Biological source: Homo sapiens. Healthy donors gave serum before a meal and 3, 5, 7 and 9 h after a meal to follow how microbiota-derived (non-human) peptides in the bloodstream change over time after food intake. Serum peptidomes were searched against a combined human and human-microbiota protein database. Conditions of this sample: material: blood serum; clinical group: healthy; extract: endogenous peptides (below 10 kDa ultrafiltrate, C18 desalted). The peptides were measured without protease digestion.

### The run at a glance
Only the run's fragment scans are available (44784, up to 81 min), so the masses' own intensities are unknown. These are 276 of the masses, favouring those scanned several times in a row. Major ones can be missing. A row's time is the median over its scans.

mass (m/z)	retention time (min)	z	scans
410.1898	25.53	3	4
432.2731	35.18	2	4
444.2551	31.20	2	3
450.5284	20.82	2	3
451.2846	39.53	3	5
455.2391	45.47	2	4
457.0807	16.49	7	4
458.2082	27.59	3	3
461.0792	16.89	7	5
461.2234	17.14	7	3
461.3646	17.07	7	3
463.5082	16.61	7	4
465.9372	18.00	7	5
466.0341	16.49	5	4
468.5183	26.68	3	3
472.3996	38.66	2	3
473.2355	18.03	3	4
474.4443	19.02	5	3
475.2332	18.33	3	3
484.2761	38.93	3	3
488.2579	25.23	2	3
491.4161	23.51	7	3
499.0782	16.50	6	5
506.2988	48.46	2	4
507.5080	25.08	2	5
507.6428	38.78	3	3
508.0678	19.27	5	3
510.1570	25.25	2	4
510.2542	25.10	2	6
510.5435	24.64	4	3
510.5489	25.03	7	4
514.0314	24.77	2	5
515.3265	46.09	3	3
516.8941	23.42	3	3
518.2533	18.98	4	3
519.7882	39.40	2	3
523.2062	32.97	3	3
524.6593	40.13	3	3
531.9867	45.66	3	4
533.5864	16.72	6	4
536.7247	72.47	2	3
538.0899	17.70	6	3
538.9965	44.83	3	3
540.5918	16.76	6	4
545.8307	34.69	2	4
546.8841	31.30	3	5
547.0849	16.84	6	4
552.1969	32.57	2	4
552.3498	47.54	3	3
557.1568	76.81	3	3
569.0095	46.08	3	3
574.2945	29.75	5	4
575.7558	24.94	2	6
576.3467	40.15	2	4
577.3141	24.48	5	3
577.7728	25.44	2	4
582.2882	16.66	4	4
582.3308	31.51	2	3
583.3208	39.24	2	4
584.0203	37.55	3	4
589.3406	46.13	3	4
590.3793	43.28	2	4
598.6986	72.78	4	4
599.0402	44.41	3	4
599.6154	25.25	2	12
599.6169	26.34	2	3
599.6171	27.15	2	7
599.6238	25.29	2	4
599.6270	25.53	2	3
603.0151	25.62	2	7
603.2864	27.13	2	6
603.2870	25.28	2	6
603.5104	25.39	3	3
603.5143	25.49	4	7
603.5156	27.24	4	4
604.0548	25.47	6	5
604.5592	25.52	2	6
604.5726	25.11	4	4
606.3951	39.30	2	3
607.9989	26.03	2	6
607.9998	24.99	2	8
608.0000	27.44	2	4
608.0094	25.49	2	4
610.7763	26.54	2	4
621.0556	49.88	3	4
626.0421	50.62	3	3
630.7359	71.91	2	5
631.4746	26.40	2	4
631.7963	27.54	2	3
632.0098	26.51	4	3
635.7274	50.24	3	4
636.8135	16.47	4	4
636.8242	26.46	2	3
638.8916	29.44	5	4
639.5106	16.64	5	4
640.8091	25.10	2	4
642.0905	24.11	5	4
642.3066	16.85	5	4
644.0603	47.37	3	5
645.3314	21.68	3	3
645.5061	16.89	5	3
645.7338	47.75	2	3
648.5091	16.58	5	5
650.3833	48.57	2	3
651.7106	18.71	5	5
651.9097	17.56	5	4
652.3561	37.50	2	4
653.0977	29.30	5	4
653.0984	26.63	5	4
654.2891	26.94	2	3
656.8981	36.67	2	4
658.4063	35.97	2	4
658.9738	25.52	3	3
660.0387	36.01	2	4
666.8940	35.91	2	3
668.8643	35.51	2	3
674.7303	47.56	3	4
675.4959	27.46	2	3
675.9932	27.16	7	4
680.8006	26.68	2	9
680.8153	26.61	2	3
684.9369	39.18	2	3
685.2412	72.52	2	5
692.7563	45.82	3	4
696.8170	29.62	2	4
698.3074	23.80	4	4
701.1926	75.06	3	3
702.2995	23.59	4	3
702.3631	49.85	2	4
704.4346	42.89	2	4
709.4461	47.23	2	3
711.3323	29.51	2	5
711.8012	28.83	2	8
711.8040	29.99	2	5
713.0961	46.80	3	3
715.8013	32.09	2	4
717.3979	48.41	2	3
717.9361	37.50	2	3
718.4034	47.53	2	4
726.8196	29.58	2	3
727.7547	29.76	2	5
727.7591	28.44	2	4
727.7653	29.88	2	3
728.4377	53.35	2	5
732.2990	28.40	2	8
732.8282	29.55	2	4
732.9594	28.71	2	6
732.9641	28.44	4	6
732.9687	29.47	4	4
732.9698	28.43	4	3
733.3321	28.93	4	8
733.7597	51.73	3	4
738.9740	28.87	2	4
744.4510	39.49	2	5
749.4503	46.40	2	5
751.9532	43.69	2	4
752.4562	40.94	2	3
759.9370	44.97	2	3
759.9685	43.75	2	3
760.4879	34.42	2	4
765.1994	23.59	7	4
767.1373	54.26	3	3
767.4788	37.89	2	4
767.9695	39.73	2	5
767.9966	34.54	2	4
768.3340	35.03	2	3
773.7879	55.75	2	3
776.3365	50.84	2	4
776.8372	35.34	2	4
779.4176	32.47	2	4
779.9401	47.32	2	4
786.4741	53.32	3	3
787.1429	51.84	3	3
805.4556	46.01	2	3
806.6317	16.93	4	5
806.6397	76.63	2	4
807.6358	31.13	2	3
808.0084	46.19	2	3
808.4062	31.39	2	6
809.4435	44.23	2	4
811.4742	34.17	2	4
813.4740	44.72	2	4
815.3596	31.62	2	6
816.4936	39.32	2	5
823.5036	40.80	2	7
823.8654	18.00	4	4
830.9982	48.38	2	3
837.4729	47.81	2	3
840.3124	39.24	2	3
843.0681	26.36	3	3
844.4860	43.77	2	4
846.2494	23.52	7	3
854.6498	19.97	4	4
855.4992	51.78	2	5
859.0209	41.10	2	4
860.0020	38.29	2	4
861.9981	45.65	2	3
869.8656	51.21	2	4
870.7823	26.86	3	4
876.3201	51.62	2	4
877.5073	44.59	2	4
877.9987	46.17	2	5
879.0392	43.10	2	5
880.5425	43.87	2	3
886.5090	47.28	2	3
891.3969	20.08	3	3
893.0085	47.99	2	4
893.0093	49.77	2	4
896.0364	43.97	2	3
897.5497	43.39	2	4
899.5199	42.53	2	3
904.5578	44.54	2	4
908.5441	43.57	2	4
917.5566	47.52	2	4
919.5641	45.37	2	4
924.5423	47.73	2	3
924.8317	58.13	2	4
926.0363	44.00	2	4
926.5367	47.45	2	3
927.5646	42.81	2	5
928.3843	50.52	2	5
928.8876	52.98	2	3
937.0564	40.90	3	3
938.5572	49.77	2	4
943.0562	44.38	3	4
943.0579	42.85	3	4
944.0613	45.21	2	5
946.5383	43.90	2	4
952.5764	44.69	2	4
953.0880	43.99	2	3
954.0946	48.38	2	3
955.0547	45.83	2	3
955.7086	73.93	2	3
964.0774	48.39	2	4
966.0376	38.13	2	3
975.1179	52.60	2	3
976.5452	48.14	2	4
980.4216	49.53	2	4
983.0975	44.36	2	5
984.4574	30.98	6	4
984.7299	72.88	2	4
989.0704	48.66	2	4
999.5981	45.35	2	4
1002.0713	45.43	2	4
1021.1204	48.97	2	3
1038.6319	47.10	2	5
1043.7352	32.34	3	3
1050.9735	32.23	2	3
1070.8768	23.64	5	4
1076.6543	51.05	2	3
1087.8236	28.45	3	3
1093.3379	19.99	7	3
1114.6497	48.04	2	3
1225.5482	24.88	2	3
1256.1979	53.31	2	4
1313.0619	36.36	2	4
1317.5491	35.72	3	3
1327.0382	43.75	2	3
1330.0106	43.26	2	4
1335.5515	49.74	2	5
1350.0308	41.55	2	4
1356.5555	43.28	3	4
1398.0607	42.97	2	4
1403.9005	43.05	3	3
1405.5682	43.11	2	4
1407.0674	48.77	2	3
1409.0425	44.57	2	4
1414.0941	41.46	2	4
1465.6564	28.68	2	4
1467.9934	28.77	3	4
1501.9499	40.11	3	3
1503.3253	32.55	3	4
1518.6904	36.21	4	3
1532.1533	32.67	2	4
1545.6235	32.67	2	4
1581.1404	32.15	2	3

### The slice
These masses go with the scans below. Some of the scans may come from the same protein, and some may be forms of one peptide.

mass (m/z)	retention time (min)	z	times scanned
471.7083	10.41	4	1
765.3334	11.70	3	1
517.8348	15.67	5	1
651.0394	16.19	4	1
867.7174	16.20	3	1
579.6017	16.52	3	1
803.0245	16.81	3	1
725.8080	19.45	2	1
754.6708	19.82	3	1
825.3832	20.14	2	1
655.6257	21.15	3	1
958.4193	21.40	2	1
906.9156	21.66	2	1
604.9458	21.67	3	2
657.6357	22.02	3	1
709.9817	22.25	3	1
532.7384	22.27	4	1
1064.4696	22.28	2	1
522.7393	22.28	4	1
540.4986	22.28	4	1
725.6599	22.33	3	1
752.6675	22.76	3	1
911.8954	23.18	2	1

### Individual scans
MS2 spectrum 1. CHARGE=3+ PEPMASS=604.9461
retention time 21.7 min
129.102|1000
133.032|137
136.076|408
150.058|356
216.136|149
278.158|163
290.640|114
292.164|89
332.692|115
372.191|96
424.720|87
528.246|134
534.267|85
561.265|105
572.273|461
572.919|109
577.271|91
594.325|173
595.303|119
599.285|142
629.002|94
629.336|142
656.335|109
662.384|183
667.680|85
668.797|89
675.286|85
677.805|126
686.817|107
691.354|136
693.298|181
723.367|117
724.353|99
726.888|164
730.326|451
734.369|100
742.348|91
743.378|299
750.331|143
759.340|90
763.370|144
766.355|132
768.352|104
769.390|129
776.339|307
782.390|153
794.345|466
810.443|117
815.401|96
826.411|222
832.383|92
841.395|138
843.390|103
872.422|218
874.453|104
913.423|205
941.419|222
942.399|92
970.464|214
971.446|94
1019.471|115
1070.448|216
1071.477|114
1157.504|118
Peak annotations: imm. Y (136.08) | y1 (150.06) | y2 (278.16) | y6++ (372.19) | y4 (528.25) | y5 (656.34) | b6-H2O (675.29) | b12-H2O++ (677.81) | b12++ (686.82) | b6 (693.30) | y6 (743.38) | b13-H2O++ (759.34) | a7 (766.36) | b13++ (768.35) | b7-H2O (776.34) | b7 (794.35) | b14++ (832.38) | y7 (872.42) | a8 (913.42) | b8 (941.42) | y8 (1019.47) | b9 (1070.45) | b10 (1157.50)
Top hit: YNRGDSTFESKSYKM (prob. 99%)
Source protein: Fibrinogen alpha chain (FGA, P02671)

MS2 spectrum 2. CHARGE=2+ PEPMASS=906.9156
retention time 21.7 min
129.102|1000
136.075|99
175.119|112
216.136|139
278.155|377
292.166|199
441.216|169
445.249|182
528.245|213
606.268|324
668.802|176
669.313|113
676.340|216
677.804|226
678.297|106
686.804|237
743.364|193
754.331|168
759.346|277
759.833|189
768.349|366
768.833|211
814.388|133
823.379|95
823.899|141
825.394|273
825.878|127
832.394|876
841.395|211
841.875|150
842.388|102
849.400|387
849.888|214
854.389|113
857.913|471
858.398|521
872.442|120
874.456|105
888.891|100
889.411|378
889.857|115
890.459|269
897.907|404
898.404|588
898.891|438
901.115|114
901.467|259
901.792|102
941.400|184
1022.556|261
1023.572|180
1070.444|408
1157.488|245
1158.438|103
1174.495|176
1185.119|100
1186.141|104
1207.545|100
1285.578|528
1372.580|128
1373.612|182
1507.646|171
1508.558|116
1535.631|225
The same neutral mass as scan 1, at another charge and at about the same time. Shared peaks include that scan's b9, b10, b12++, b13++, b14++, y2, y4 and y6.
Peak annotations: imm. Y (136.08) | internal-SK (216.14) | y2 (278.16) | internal-YK (292.17) | y3 (441.22) | y4 (528.25) | b5 (606.27) | b12-H2O++ (677.80) | b12-NH3++ (678.30) | b12++ (686.80) | y6 (743.36) | b13-H2O++ (759.35) | b13-NH3++ (759.83) | b13++ (768.35) | b14-H2O++ (823.38) | y14++ (825.39) | b14++ (832.39) | parent-H2O++ (897.91) | parent-NH3++ (898.40) | b8 (941.40) | b9 (1070.44) | b10 (1157.49) | y10 (1207.55) | b11 (1285.58)
Top hit: YNRGDSTFESKSYKM (prob. 99%)
Source protein: Fibrinogen alpha chain (FGA, P02671)

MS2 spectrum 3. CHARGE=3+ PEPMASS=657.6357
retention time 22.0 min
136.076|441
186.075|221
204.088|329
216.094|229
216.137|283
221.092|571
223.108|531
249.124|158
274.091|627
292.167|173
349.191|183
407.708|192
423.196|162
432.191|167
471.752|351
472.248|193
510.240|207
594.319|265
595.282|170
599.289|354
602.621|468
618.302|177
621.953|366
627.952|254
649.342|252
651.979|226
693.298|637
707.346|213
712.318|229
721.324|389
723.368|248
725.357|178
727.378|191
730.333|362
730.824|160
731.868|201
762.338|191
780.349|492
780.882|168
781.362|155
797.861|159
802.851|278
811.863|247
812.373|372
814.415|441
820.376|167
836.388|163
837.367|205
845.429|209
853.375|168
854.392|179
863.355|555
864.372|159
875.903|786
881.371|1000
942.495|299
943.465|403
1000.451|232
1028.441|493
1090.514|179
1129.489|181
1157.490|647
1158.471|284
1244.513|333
Peak annotations: imm. Y (136.08) | y2 (221.09) | a2 (223.11) | internal-TF (249.12) | internal-YK (292.17) | y3 (349.19) | y7++ (407.71) | b8-H2O++ (432.19) | internal-SYKM (510.24) | y5 (599.29) | b6 (693.30) | b13-H2O++ (721.32) | y6 (727.38) | b13++ (730.33) | b14-H2O++ (802.85) | b14++ (811.86) | y7 (814.42) | a8 (853.38) | b8-H2O (863.36) | b15++ (875.90) | b8 (881.37) | y8 (943.47) | a9 (1000.45) | b9 (1028.44) | y9 (1090.51) | a10 (1129.49) | b10 (1157.49) | b11 (1244.51)
Top hit: SYNRGDSTFESKSYKMA (prob. 99%)
Source protein: Fibrinogen alpha chain (FGA, P02671)

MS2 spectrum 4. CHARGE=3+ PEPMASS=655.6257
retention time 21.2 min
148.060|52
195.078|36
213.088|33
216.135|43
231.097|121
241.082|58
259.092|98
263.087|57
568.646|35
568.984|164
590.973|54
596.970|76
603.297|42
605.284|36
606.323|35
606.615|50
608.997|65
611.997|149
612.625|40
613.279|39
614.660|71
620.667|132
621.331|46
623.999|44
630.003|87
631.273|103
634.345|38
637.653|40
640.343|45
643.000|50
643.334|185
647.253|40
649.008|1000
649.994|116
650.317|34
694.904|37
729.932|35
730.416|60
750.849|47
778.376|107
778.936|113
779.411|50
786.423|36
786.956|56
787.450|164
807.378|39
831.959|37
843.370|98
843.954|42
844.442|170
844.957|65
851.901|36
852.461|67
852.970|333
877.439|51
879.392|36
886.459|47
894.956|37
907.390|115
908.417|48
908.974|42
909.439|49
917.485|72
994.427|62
Peak annotations: y1 (148.06) | y2 (263.09) | b11++ (605.28) | b6-H2O (613.28) | b6 (631.27) | b13++ (750.85) | b14-H2O++ (807.38) | y7 (843.37) | b15++ (851.90) | a8 (879.39) | b8 (907.39) | b9 (994.43)
Top hit: NRGDSTFESKSYKMADE (prob. 90%)
Source protein: Fibrinogen alpha chain (FGA, P02671)

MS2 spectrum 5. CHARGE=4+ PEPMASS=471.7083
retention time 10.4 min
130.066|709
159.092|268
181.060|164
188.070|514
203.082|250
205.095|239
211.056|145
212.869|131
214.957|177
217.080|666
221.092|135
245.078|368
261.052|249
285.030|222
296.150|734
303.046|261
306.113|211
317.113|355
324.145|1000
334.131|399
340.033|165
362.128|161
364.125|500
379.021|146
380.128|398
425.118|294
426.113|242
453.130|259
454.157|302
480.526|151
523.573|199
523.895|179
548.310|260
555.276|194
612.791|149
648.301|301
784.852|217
Peak annotations: a2 (217.08) | b2 (245.08) | y15+++ (523.57) | y5 (548.31) | y10++ (555.28) | y11++ (612.79) | y12++ (648.30) | y15++ (784.85)
Top hit: DEAGSEADHEGTHSTKRG (prob. 90%)
Source protein: Fibrinogen alpha chain (FGA, P02671)

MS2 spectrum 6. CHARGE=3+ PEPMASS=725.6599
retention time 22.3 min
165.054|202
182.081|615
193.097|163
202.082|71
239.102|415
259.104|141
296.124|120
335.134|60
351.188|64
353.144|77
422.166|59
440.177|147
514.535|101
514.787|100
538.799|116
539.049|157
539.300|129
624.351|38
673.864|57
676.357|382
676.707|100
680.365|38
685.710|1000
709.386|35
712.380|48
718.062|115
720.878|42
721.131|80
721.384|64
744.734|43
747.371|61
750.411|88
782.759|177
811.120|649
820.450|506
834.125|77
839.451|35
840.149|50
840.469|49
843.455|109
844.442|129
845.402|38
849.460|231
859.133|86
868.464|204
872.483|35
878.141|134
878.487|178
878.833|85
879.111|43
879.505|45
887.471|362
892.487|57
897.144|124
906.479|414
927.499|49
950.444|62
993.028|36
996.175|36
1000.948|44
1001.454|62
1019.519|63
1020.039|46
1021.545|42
Peak annotations: y16++ (950.44) | y17++ (1000.95) | y17++ isotope (1001.45)
Top hit: SSTSYNRGDSTFESKSYKM (prob. 60%)
Source protein: Fibrinogen alpha chain (FGA, P02671), if the peptide is right

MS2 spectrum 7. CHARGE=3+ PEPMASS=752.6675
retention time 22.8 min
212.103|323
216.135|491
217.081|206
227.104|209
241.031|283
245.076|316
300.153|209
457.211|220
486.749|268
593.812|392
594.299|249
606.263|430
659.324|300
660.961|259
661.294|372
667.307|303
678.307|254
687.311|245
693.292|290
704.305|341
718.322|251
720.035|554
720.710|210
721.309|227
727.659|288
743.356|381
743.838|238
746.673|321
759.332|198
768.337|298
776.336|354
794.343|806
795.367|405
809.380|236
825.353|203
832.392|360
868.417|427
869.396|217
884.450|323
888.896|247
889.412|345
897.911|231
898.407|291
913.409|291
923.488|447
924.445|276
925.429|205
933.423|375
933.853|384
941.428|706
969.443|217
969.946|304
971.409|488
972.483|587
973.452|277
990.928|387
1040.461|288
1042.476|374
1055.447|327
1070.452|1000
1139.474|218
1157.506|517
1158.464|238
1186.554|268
Compared with scan 2, the neutral mass is about 443.16 Da heavier. The peaks in common include that scan's b5, b9, b10, b13++ and b14++. Shifted by that mass: that scan's y2 to 721.31 (y7 here), y4 to 971.41 (y9 here), y6 to 1186.55 (y11 here).
Peak annotations: internal-SK (216.14) | internal-ES (217.08) | internal-DE (245.08) | b5 (606.26) | b12-NH3++ (678.31) | b6 (693.29) | y7-NH3 (704.31) | y7 (721.31) | parent-H2O+++ (746.67) | b13-H2O++ (759.33) | b13++ (768.34) | b7-H2O (776.34) | b7 (794.34) | b14++ (832.39) | b15-H2O++ (888.90) | b15-NH3++ (889.41) | b15++ (897.91) | b15++ isotope (898.41) | a8 (913.41) | b16++ (933.42) | b8 (941.43) | y9 (971.41) | b17++ (990.93) | b18++ (1055.45) | b9 (1070.45) | b10-H2O (1139.47) | b10 (1157.51) | y11 (1186.55)
Top hit: YNRGDSTFESKSYKMADEAG (prob. 99%)
Source protein: Fibrinogen alpha chain (FGA, P02671)

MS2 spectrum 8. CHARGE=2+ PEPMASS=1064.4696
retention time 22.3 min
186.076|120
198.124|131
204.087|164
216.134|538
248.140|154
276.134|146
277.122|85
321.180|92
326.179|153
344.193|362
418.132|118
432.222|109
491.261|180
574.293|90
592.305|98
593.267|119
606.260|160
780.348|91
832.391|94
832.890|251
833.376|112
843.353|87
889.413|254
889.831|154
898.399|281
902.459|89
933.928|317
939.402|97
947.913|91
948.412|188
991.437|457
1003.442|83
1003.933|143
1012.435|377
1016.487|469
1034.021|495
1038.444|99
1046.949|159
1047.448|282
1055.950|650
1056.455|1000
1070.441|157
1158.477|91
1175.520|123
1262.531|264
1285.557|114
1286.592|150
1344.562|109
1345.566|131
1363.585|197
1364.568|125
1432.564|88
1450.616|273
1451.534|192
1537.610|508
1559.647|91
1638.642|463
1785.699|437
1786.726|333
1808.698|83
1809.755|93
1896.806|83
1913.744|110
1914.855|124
Relative to scan 7, this peptide measures about 128.06 Da lighter. Shared peaks include that scan's b5, b9 and b14++. Shifted by that mass: that scan's y7 to 593.27 (y5 here), y9 to 843.35 (y7 here).
Peak annotations: y5 (593.27) | b5 (606.26) | b14++ (832.39) | y7 (843.35) | b15-NH3++ (889.41) | parent-NH3++ (1055.95) | parent-NH3++ isotope (1056.46) | b9 (1070.44) | b11 (1285.56)
Top hit: YNRGDSTFESKSYKMADE (prob. 90%)
Source protein: Fibrinogen alpha chain (FGA, P02671)

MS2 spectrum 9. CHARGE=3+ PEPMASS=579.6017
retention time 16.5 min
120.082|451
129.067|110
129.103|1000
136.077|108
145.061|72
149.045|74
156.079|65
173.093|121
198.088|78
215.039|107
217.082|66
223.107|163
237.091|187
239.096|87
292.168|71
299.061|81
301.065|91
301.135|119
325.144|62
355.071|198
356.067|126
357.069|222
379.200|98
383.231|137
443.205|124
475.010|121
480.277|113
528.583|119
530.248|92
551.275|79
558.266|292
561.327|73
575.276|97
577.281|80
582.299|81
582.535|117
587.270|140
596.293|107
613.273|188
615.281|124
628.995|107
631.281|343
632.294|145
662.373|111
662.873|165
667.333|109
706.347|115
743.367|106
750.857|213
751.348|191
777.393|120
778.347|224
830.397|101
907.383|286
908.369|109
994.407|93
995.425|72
Against scan 4, this peptide measures about 228.07 Da lighter. Shared peaks include scan 4's b6, b8, b9 and b13++.
Peak annotations: imm. F (120.08) | b2++ (136.08) | b3-NH3++ (156.08) | y2-CH4SO (173.09) | y2 (237.09) | internal-KSY (379.20) | b4 (443.21) | parent-CH4SO+++ (558.27) | b6-H2O (613.27) | y5 (615.28) | b6 (631.28) | y6 (743.37) | b13++ (750.86) | b7 (778.35) | y7 (830.40) | b8 (907.38) | b9 (994.41)
Top hit: NRGDSTFESKSYKM(+15.99)A (prob. 99%)
Source protein: Fibrinogen alpha chain (FGA, P02671)

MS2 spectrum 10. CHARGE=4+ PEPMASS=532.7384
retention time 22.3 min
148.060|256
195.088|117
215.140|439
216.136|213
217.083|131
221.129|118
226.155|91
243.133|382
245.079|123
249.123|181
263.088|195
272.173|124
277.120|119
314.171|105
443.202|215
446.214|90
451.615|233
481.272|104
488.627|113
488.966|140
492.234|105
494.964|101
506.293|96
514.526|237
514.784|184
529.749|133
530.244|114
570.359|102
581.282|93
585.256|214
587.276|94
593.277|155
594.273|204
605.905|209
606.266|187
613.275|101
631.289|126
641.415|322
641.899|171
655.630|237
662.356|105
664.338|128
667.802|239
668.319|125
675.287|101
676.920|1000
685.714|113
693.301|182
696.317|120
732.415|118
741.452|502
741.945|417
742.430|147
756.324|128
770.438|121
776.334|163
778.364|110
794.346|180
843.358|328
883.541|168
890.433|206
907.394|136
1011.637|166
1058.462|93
Against scan 7, this peptide measures about 128.06 Da lighter. The peaks in common include scan 7's b5, b6 and b7. Shifted by that mass: scan 7's y9 to 843.36 (y7 here).
Peak annotations: y1 (148.06) | y2-H2O (245.08) | y2 (263.09) | internal-NRGD (443.20) | y9++ (529.75) | y10-H2O++ (585.26) | y10++ (594.27) | b5 (606.27) | y17+++ (655.63) | y11++ (667.80) | b6-H2O (675.29) | b6 (693.30) | y6 (756.32) | b7-H2O (776.33) | b7 (794.35) | y7 (843.36)
Top hit: YNRGDSTFESKSYKMADE (prob. 99%)
Source protein: Fibrinogen alpha chain (FGA, P02671)

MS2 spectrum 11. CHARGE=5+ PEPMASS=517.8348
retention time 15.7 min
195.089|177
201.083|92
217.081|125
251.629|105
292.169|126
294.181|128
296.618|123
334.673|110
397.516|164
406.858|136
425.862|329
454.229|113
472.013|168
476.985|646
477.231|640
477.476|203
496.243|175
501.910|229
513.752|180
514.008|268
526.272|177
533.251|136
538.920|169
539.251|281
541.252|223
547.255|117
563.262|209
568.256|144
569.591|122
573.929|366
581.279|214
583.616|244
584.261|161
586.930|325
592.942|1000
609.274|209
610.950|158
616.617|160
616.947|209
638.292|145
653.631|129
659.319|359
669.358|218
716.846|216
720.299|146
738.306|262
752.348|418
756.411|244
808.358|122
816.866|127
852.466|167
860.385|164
Peak annotations: b2 (292.17) | y14+++ (501.91) | y10++ (526.27) | y16+++ (573.93) | y17+++ (592.94) | b5 (609.27) | y18+++ (616.62) | y18+++ isotope (616.95) | y12++ (659.32) | y13++ (716.85) | b6-H2O (720.30) | b6 (738.31) | y14++ (752.35) | y7 (756.41) | y15-NH3++ (808.36) | y15++ (816.87) | y16++ (860.39)
Top hit: YKMADEAGSEADHEGTHSTKRGHA (prob. 90%)
Source protein: Fibrinogen alpha chain (FGA, P02671)

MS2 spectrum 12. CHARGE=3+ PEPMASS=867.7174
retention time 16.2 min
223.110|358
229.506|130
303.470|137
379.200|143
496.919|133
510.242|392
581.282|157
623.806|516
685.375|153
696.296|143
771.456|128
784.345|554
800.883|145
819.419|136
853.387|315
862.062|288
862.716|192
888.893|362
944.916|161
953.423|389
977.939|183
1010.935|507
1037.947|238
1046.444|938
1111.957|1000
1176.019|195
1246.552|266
Peak annotations: a2 (223.11) | b3 (379.20) | b4 (510.24) | b5 (581.28) | y11++ (623.81) | y6 (685.38) | b6 (696.30) | y16++ (853.39) | y17++ (888.89) | y18-NH3++ (944.92) | y18++ (953.42) | y19++ (1010.94) | y20-NH3++ (1037.95) | y20++ (1046.44) | y21++ (1111.96) | y22++ (1176.02)
Top hit: SYKMADEAGSEADHEGTHSTKRGH (prob. 90%)
Source protein: Fibrinogen alpha chain (FGA, P02671)

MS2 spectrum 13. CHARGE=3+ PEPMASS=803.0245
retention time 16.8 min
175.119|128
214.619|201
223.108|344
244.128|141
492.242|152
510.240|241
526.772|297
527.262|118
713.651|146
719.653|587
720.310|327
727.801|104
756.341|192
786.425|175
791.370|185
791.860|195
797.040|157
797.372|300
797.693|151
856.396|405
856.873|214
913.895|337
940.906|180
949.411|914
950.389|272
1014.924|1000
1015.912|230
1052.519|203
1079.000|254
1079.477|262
Compared with scan 12, this peptide measures about 194.08 Da lighter. Shared peaks include that scan's b4. Moved by the same mass, divided by the ion's charge: scan 12's y11++ to 526.77 (y9++ here), y16++ to 756.34 (y14++ here), y17++ to 791.86 (y15++ here), y18++ to 856.40 (y16++ here), y19++ to 913.90 (y17++ here).
Peak annotations: y1 (175.12) | a2 (223.11) | b4 (510.24) | y9++ (526.77) | y20+++ (719.65) | y14++ (756.34) | y7 (786.43) | y15++ (791.86) | y16++ (856.40) | y17++ (913.90) | y18-NH3++ (940.91) | y18++ (949.41) | b18-NH3++ (950.39) | y19++ (1014.92) | y9 (1052.52) | y20++ (1079.00)
Top hit: SYKMADEAGSEADHEGTHSTKR (prob. 90%)
Source protein: Fibrinogen alpha chain (FGA, P02671)

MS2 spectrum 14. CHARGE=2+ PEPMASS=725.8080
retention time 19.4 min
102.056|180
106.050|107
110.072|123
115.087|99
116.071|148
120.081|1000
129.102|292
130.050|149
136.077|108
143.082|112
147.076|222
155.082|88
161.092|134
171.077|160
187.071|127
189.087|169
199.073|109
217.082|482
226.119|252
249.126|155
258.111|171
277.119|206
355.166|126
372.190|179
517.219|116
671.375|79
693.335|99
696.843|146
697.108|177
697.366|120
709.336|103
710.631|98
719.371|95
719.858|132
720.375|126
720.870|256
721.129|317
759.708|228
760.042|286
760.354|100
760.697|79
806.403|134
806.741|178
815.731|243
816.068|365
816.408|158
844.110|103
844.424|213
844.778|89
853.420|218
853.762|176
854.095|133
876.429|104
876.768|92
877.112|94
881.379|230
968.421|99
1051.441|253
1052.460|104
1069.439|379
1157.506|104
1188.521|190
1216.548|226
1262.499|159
Peak annotations: imm. E (102.06) | y1 (106.05) | imm. F (120.08) | imm. Y (136.08) | a2 (161.09) | b2-H2O (171.08) | b2 (189.09) | y2-H2O (217.08) | b3-H2O (258.11) | b6++ (355.17) | b6 (709.34) | b8 (881.38) | b9 (968.42) | b10-H2O (1051.44) | b10 (1069.44) | y10-H2O (1157.51)
Top hit: STSYNRGDSTFES (prob. 99%)
Source protein: Fibrinogen alpha chain (FGA, P02671)

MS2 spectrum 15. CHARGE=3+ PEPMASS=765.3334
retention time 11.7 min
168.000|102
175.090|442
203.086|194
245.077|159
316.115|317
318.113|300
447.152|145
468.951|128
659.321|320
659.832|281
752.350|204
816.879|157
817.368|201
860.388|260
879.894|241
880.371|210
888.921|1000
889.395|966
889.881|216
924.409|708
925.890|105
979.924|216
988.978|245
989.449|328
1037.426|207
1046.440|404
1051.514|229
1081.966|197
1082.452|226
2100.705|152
Relative to scan 11, the neutral mass is about 291.16 Da lighter. The peaks in common include scan 11's y12++, y14++, y15++ and y16++. Shifted by that mass: scan 11's b5 to 318.11 (b3 here), b6 to 447.15 (b4 here).
Peak annotations: a2 (175.09) | b2 (203.09) | internal-DE (245.08) | internal-ADE (316.12) | b3 (318.11) | b4 (447.15) | y12++ (659.32) | y14++ (752.35) | y15++ (816.88) | y16++ (860.39) | y17-H2O++ (879.89) | y17++ (888.92) | y18++ (924.41) | y19-H2O++ (979.92) | y20++ (1046.44) | y21++ (1081.97)
Top hit: MADEAGSEADHEGTHSTKRGHA (prob. 90%)
Source protein: Fibrinogen alpha chain (FGA, P02671)

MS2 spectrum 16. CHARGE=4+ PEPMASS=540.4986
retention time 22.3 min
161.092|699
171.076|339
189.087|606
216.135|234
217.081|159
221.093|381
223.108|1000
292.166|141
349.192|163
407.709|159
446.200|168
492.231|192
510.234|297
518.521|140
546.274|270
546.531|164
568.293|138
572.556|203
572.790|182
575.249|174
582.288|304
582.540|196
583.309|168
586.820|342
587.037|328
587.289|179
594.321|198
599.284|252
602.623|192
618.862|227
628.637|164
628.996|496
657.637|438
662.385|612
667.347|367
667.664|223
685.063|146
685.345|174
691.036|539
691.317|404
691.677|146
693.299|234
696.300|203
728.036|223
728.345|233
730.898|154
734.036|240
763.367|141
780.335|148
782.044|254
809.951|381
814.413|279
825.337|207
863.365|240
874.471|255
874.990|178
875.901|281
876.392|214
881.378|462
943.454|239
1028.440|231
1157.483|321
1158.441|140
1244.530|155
Against scan 3, the neutral mass is about 188.08 Da heavier. The peaks in common include that scan's y2, y3, y5, y7, y7++ and y8. Moved by the same mass: that scan's b6 to 881.38 (b8 here).
Peak annotations: a2 (161.09) | b2-H2O (171.08) | b2 (189.09) | y2 (221.09) | y3 (349.19) | y7++ (407.71) | internal-SYKM (510.23) | y10-H2O++ (587.29) | y5 (599.28) | y17+++ (657.64) | y18+++ (691.32) | y7 (814.41) | b8-H2O (863.37) | b8 (881.38) | y8 (943.45)
Top hit: STSYNRGDSTFESKSYKMA (prob. 90%)
Source protein: Fibrinogen alpha chain (FGA, P02671)

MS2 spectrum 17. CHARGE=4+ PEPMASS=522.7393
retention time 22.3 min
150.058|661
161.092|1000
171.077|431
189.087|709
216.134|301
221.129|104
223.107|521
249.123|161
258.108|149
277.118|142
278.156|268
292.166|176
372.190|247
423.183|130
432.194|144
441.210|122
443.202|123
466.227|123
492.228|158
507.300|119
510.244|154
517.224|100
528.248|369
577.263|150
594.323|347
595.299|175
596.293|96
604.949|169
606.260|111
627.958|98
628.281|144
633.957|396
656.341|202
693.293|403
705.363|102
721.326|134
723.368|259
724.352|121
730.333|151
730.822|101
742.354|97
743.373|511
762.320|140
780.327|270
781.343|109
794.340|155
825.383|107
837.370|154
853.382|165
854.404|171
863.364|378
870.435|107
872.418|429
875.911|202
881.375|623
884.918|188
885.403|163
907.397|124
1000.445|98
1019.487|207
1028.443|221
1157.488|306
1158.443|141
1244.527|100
Against scan 16, this peptide measures about 71.04 Da lighter. Shared peaks include that scan's b2 and b8. Moved by the same mass, divided by the ion's charge: that scan's y2 to 150.06 (y1 here), y3 to 278.16 (y2 here), y5 to 528.25 (y4 here), y7 to 743.37 (y6 here), y7++ to 372.19 (y6++ here).
Peak annotations: y1 (150.06) | a2 (161.09) | b2-H2O (171.08) | b2 (189.09) | internal-SK (216.13) | internal-TF-CO (221.13) | internal-TF (249.12) | b3-H2O (258.11) | internal-FE (277.12) | y2 (278.16) | internal-YK (292.17) | y6++ (372.19) | internal-NRGD (443.20) | internal-SKSY (466.23) | y8++ (510.24) | y4 (528.25) | y15+++ (604.95) | y16+++ (633.96) | y5 (656.34) | y6 (743.37) | y14++ (825.38) | a8 (853.38) | y7-H2O (854.40) | b8-H2O (863.36) | y7 (872.42) | b8 (881.38) | y8 (1019.49)
Top hit: STSYNRGDSTFESKSYKM (prob. 99%)
Source protein: Fibrinogen alpha chain (FGA, P02671)

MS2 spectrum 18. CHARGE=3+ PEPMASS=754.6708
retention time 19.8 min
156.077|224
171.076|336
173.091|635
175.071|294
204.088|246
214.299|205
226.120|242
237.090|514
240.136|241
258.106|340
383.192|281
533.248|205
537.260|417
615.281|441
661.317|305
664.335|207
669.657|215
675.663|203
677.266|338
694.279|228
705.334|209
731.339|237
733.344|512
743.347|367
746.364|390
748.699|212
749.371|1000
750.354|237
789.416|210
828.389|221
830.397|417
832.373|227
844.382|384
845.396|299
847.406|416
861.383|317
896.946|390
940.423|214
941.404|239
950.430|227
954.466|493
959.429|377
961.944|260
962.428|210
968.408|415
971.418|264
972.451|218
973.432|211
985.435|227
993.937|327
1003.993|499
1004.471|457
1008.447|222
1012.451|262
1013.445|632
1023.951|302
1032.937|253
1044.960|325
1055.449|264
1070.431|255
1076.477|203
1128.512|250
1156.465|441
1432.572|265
Relative to scan 9, the neutral mass is about 525.21 Da heavier. Recurring here: scan 9's y2, y5 and y7. Moved by the same mass, divided by the ion's charge: scan 9's b4 to 968.41 (b9 here), b6 to 1156.47 (b11 here), b8 to 1432.57 (b13 here), b13++ to 1013.45 (b18++ here).
Peak annotations: y2-CH4SO (173.09) | b2 (175.07) | y2 (237.09) | b3-H2O (258.11) | y5 (615.28) | y7 (830.40) | b17-H2O++ (940.42) | y16++ (950.43) | y17-CH4SO++ (961.94) | b9 (968.41) | y17-NH3++ (985.44) | y17++ (993.94) | b18-H2O++ (1004.47) | b18++ (1013.45) | b10 (1055.45) | b11 (1156.47) | b13 (1432.57)
Top hit: SSTSYNRGDSTFESKSYKM(+15.99)A (prob. 90%)
Source protein: Fibrinogen alpha chain (FGA, P02671)

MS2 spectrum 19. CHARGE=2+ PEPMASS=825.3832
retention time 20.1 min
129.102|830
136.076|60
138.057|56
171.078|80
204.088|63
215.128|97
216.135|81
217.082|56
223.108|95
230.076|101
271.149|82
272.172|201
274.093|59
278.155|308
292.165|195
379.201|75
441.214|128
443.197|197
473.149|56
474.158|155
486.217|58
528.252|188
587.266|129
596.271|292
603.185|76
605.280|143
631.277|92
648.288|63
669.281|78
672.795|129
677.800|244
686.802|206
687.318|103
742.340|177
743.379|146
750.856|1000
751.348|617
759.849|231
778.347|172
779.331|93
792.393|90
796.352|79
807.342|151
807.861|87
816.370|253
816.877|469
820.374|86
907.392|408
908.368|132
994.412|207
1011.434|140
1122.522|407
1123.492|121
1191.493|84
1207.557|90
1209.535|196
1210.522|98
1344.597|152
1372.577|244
Relative to scan 1, this peptide measures about 163.06 Da lighter. Shared peaks include that scan's y2, y4 and y6. Moved by the same mass, divided by the ion's charge: scan 1's b7 to 631.28 (b6 here), b8 to 778.35 (b7 here), b9 to 907.39 (b8 here), b12++ to 605.28 (b11++ here), b14++ to 750.86 (b13++ here).
Peak annotations: imm. Y (136.08) | internal-SK (216.14) | internal-ES (217.08) | b2 (271.15) | y2 (278.16) | internal-YK (292.17) | y3 (441.21) | b4 (443.20) | y4 (528.25) | b11-H2O++ (596.27) | b11++ (605.28) | b6 (631.28) | b12-H2O++ (677.80) | b12++ (686.80) | b13-NH3++ (742.34) | y6 (743.38) | b13++ (750.86) | y13-NH3++ (759.85) | b7 (778.35) | parent-H2O++ (816.37) | parent-NH3++ (816.88) | b8 (907.39) | b9 (994.41) | b10 (1122.52) | y10 (1207.56) | b11 (1209.54)
Top hit: NRGDSTFESKSYKM (prob. 99%)
Source protein: Fibrinogen alpha chain (FGA, P02671)

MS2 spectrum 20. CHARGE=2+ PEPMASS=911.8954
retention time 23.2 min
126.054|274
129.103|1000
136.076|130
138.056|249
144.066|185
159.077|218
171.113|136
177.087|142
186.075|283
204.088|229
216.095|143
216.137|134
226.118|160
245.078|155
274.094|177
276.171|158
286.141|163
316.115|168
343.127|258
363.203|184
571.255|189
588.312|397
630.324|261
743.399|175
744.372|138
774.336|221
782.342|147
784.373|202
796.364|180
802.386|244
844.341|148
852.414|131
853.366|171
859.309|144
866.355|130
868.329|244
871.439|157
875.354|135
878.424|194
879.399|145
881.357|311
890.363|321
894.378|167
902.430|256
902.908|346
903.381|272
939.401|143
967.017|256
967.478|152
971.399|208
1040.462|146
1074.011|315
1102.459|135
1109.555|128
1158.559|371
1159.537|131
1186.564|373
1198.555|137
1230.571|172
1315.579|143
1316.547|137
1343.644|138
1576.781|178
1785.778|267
Against scan 7, the neutral mass is about 433.20 Da lighter. The peaks in common include scan 7's y9 and y11. Shifted by that mass, divided by the ion's charge: scan 7's b17++ to 774.34 (b14++ here).
Peak annotations: imm. Y (136.08) | b4-H2O (343.13) | b14++ (774.34) | y14++ (782.34) | y8-H2O (866.36) | parent-NH3++ (903.38) | b9 (939.40) | y9 (971.40) | b10 (1102.46) | y11 (1186.56) | b11 (1230.57) | y12 (1315.58)
Top hit: GDSTFESKSYKMADEAG (prob. 99%)
Source protein: Fibrinogen alpha chain (FGA, P02671)

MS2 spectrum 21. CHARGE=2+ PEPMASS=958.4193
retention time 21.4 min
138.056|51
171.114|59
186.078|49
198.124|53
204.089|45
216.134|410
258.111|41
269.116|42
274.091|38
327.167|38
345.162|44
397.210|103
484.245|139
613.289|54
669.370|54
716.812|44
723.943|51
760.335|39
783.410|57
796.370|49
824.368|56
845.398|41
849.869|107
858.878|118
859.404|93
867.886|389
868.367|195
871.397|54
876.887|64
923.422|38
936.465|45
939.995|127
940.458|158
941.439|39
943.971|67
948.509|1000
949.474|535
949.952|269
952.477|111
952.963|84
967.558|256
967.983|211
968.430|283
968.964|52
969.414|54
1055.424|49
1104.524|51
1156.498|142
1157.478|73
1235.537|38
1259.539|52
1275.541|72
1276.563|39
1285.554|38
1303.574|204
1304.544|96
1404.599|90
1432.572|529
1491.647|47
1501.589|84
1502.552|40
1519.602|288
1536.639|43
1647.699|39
Against scan 18, this peptide measures about 346.17 Da lighter. Shared peaks include scan 18's b9 and b13. Moved by the same mass: scan 18's y5 to 269.12 (y2 here).
Peak annotations: b3-H2O (258.11) | y2 (269.12) | y3 (397.21) | y4 (484.25) | y5 (613.29) | b13++ (716.81) | b14++ (760.34) | b7 (796.37) | b15++ (824.37) | b16-H2O++ (858.88) | b16++ (867.89) | y15++ (871.40) | b9 (968.43) | b10 (1055.42) | b11 (1156.50) | y11-NH3 (1259.54) | y11 (1276.56) | b12-H2O (1285.55) | b12 (1303.57) | b13 (1432.57) | a14 (1491.65) | b14 (1519.60) | y13-NH3 (1536.64) | b15 (1647.70)
Top hit: SSTSYNRGDSTFESKSY (prob. 99%)
Source protein: Fibrinogen alpha chain (FGA, P02671)

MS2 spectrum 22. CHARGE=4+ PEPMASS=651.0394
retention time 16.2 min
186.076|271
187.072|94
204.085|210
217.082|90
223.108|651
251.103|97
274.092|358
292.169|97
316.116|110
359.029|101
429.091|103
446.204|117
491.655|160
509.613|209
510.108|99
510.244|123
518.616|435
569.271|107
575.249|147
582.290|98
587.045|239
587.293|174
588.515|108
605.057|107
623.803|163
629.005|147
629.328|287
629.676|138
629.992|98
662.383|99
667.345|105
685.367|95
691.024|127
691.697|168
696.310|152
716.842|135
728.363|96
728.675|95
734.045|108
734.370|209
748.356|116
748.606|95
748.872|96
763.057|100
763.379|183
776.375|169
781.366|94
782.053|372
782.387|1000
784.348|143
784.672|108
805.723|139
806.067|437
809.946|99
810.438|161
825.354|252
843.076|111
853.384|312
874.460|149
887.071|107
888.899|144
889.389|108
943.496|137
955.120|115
The same neutral mass as scan 12, at another charge and at about the same time. Shared peaks include that scan's b4, b6, y6, y11++, y16++ and y17++.
Peak annotations: a2 (223.11) | b2 (251.10) | internal-ADE (316.12) | internal-KMAD (446.20) | b4 (510.24) | y22++++ (588.52) | y11++ (623.80) | y6 (685.37) | b6 (696.31) | y13++ (716.84) | y14++ (781.37) | y22+++ (784.35) | b7 (825.35) | y16++ (853.38) | y17++ (888.90)
Top hit: SYKMADEAGSEADHEGTHSTKRGH (prob. 90%)
Source protein: Fibrinogen alpha chain (FGA, P02671)

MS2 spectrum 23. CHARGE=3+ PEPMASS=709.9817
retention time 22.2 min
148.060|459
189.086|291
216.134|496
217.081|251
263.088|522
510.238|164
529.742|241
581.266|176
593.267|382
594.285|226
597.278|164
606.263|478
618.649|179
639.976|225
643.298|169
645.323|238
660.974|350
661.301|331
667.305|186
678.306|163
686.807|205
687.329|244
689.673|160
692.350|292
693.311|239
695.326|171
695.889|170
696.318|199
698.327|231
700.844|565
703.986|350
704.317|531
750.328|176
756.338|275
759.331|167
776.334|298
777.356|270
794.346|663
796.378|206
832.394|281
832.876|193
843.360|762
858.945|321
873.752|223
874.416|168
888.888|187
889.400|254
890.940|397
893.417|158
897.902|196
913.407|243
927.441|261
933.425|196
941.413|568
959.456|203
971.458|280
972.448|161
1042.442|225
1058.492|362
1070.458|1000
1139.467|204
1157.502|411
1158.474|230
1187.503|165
The same neutral mass as scan 10, at another charge and at about the same time. Shared peaks include scan 10's b5, b7, y1, y2, y6, y7 and y9++.
Peak annotations: y1 (148.06) | internal-ST (189.09) | internal-SK (216.13) | internal-ES (217.08) | y2 (263.09) | internal-SYKM (510.24) | y9++ (529.74) | y5 (593.27) | b5 (606.26) | b11++ (643.30) | b12-NH3++ (678.31) | b12++ (686.81) | parent-H2O+++ (703.99) | parent-NH3+++ (704.32) | y6 (756.34) | b13-H2O++ (759.33) | b7-H2O (776.33) | b7 (794.35) | b14++ (832.39) | y7 (843.36) | b15-H2O++ (888.89) | b15-NH3++ (889.40) | b15++ (897.90) | b16++ (933.43) | b8 (941.41) | y8 (971.46) | y9 (1058.49) | b9 (1070.46) | b10-H2O (1139.47) | b10 (1157.50) | y10 (1187.50)
Top hit: YNRGDSTFESKSYKMADE (prob. 99%)
Source protein: Fibrinogen alpha chain (FGA, P02671)

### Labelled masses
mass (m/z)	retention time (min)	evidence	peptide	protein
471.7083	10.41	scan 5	DEAGSEADHEGTHSTKRG	FGA
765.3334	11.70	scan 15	MADEAGSEADHEGTHSTKRGHA	FGA
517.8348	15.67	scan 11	YKMADEAGSEADHEGTHSTKRGHA	FGA
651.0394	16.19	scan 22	SYKMADEAGSEADHEGTHSTKRGH	FGA
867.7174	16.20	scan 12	SYKMADEAGSEADHEGTHSTKRGH	FGA
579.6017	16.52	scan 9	NRGDSTFESKSYKM(+15.99)A	FGA
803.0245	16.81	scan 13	SYKMADEAGSEADHEGTHSTKR	FGA
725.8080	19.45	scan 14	STSYNRGDSTFES	FGA
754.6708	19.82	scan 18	SSTSYNRGDSTFESKSYKM(+15.99)A	FGA
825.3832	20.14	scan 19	NRGDSTFESKSYKM	FGA
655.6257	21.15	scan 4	NRGDSTFESKSYKMADE	FGA
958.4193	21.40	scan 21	SSTSYNRGDSTFESKSY	FGA
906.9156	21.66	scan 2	YNRGDSTFESKSYKM	FGA
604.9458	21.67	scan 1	YNRGDSTFESKSYKM	FGA
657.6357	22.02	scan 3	SYNRGDSTFESKSYKMA	FGA
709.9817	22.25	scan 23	YNRGDSTFESKSYKMADE	FGA
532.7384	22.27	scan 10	YNRGDSTFESKSYKMADE	FGA
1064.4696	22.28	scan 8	YNRGDSTFESKSYKMADE	FGA
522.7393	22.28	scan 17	STSYNRGDSTFESKSYKM	FGA
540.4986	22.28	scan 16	STSYNRGDSTFESKSYKMA	FGA
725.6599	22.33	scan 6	SSTSYNRGDSTFESKSYKM (uncertain)	FGA, if the peptide is right
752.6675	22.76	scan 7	YNRGDSTFESKSYKMADEAG	FGA
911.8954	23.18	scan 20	GDSTFESKSYKMADEAG	FGA

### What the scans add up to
- Scans 1, 2, 3, 4, 5, 7, 8, 9, 10, 11, 12, 13, 14, 15, 16, 17, 18, 19, 20, 21, 22 and 23: 18 peptides of Fibrinogen alpha chain (FGA, P02671). These scans cover residues 585-624 of its 866 residues. Scan 6 may belong here too.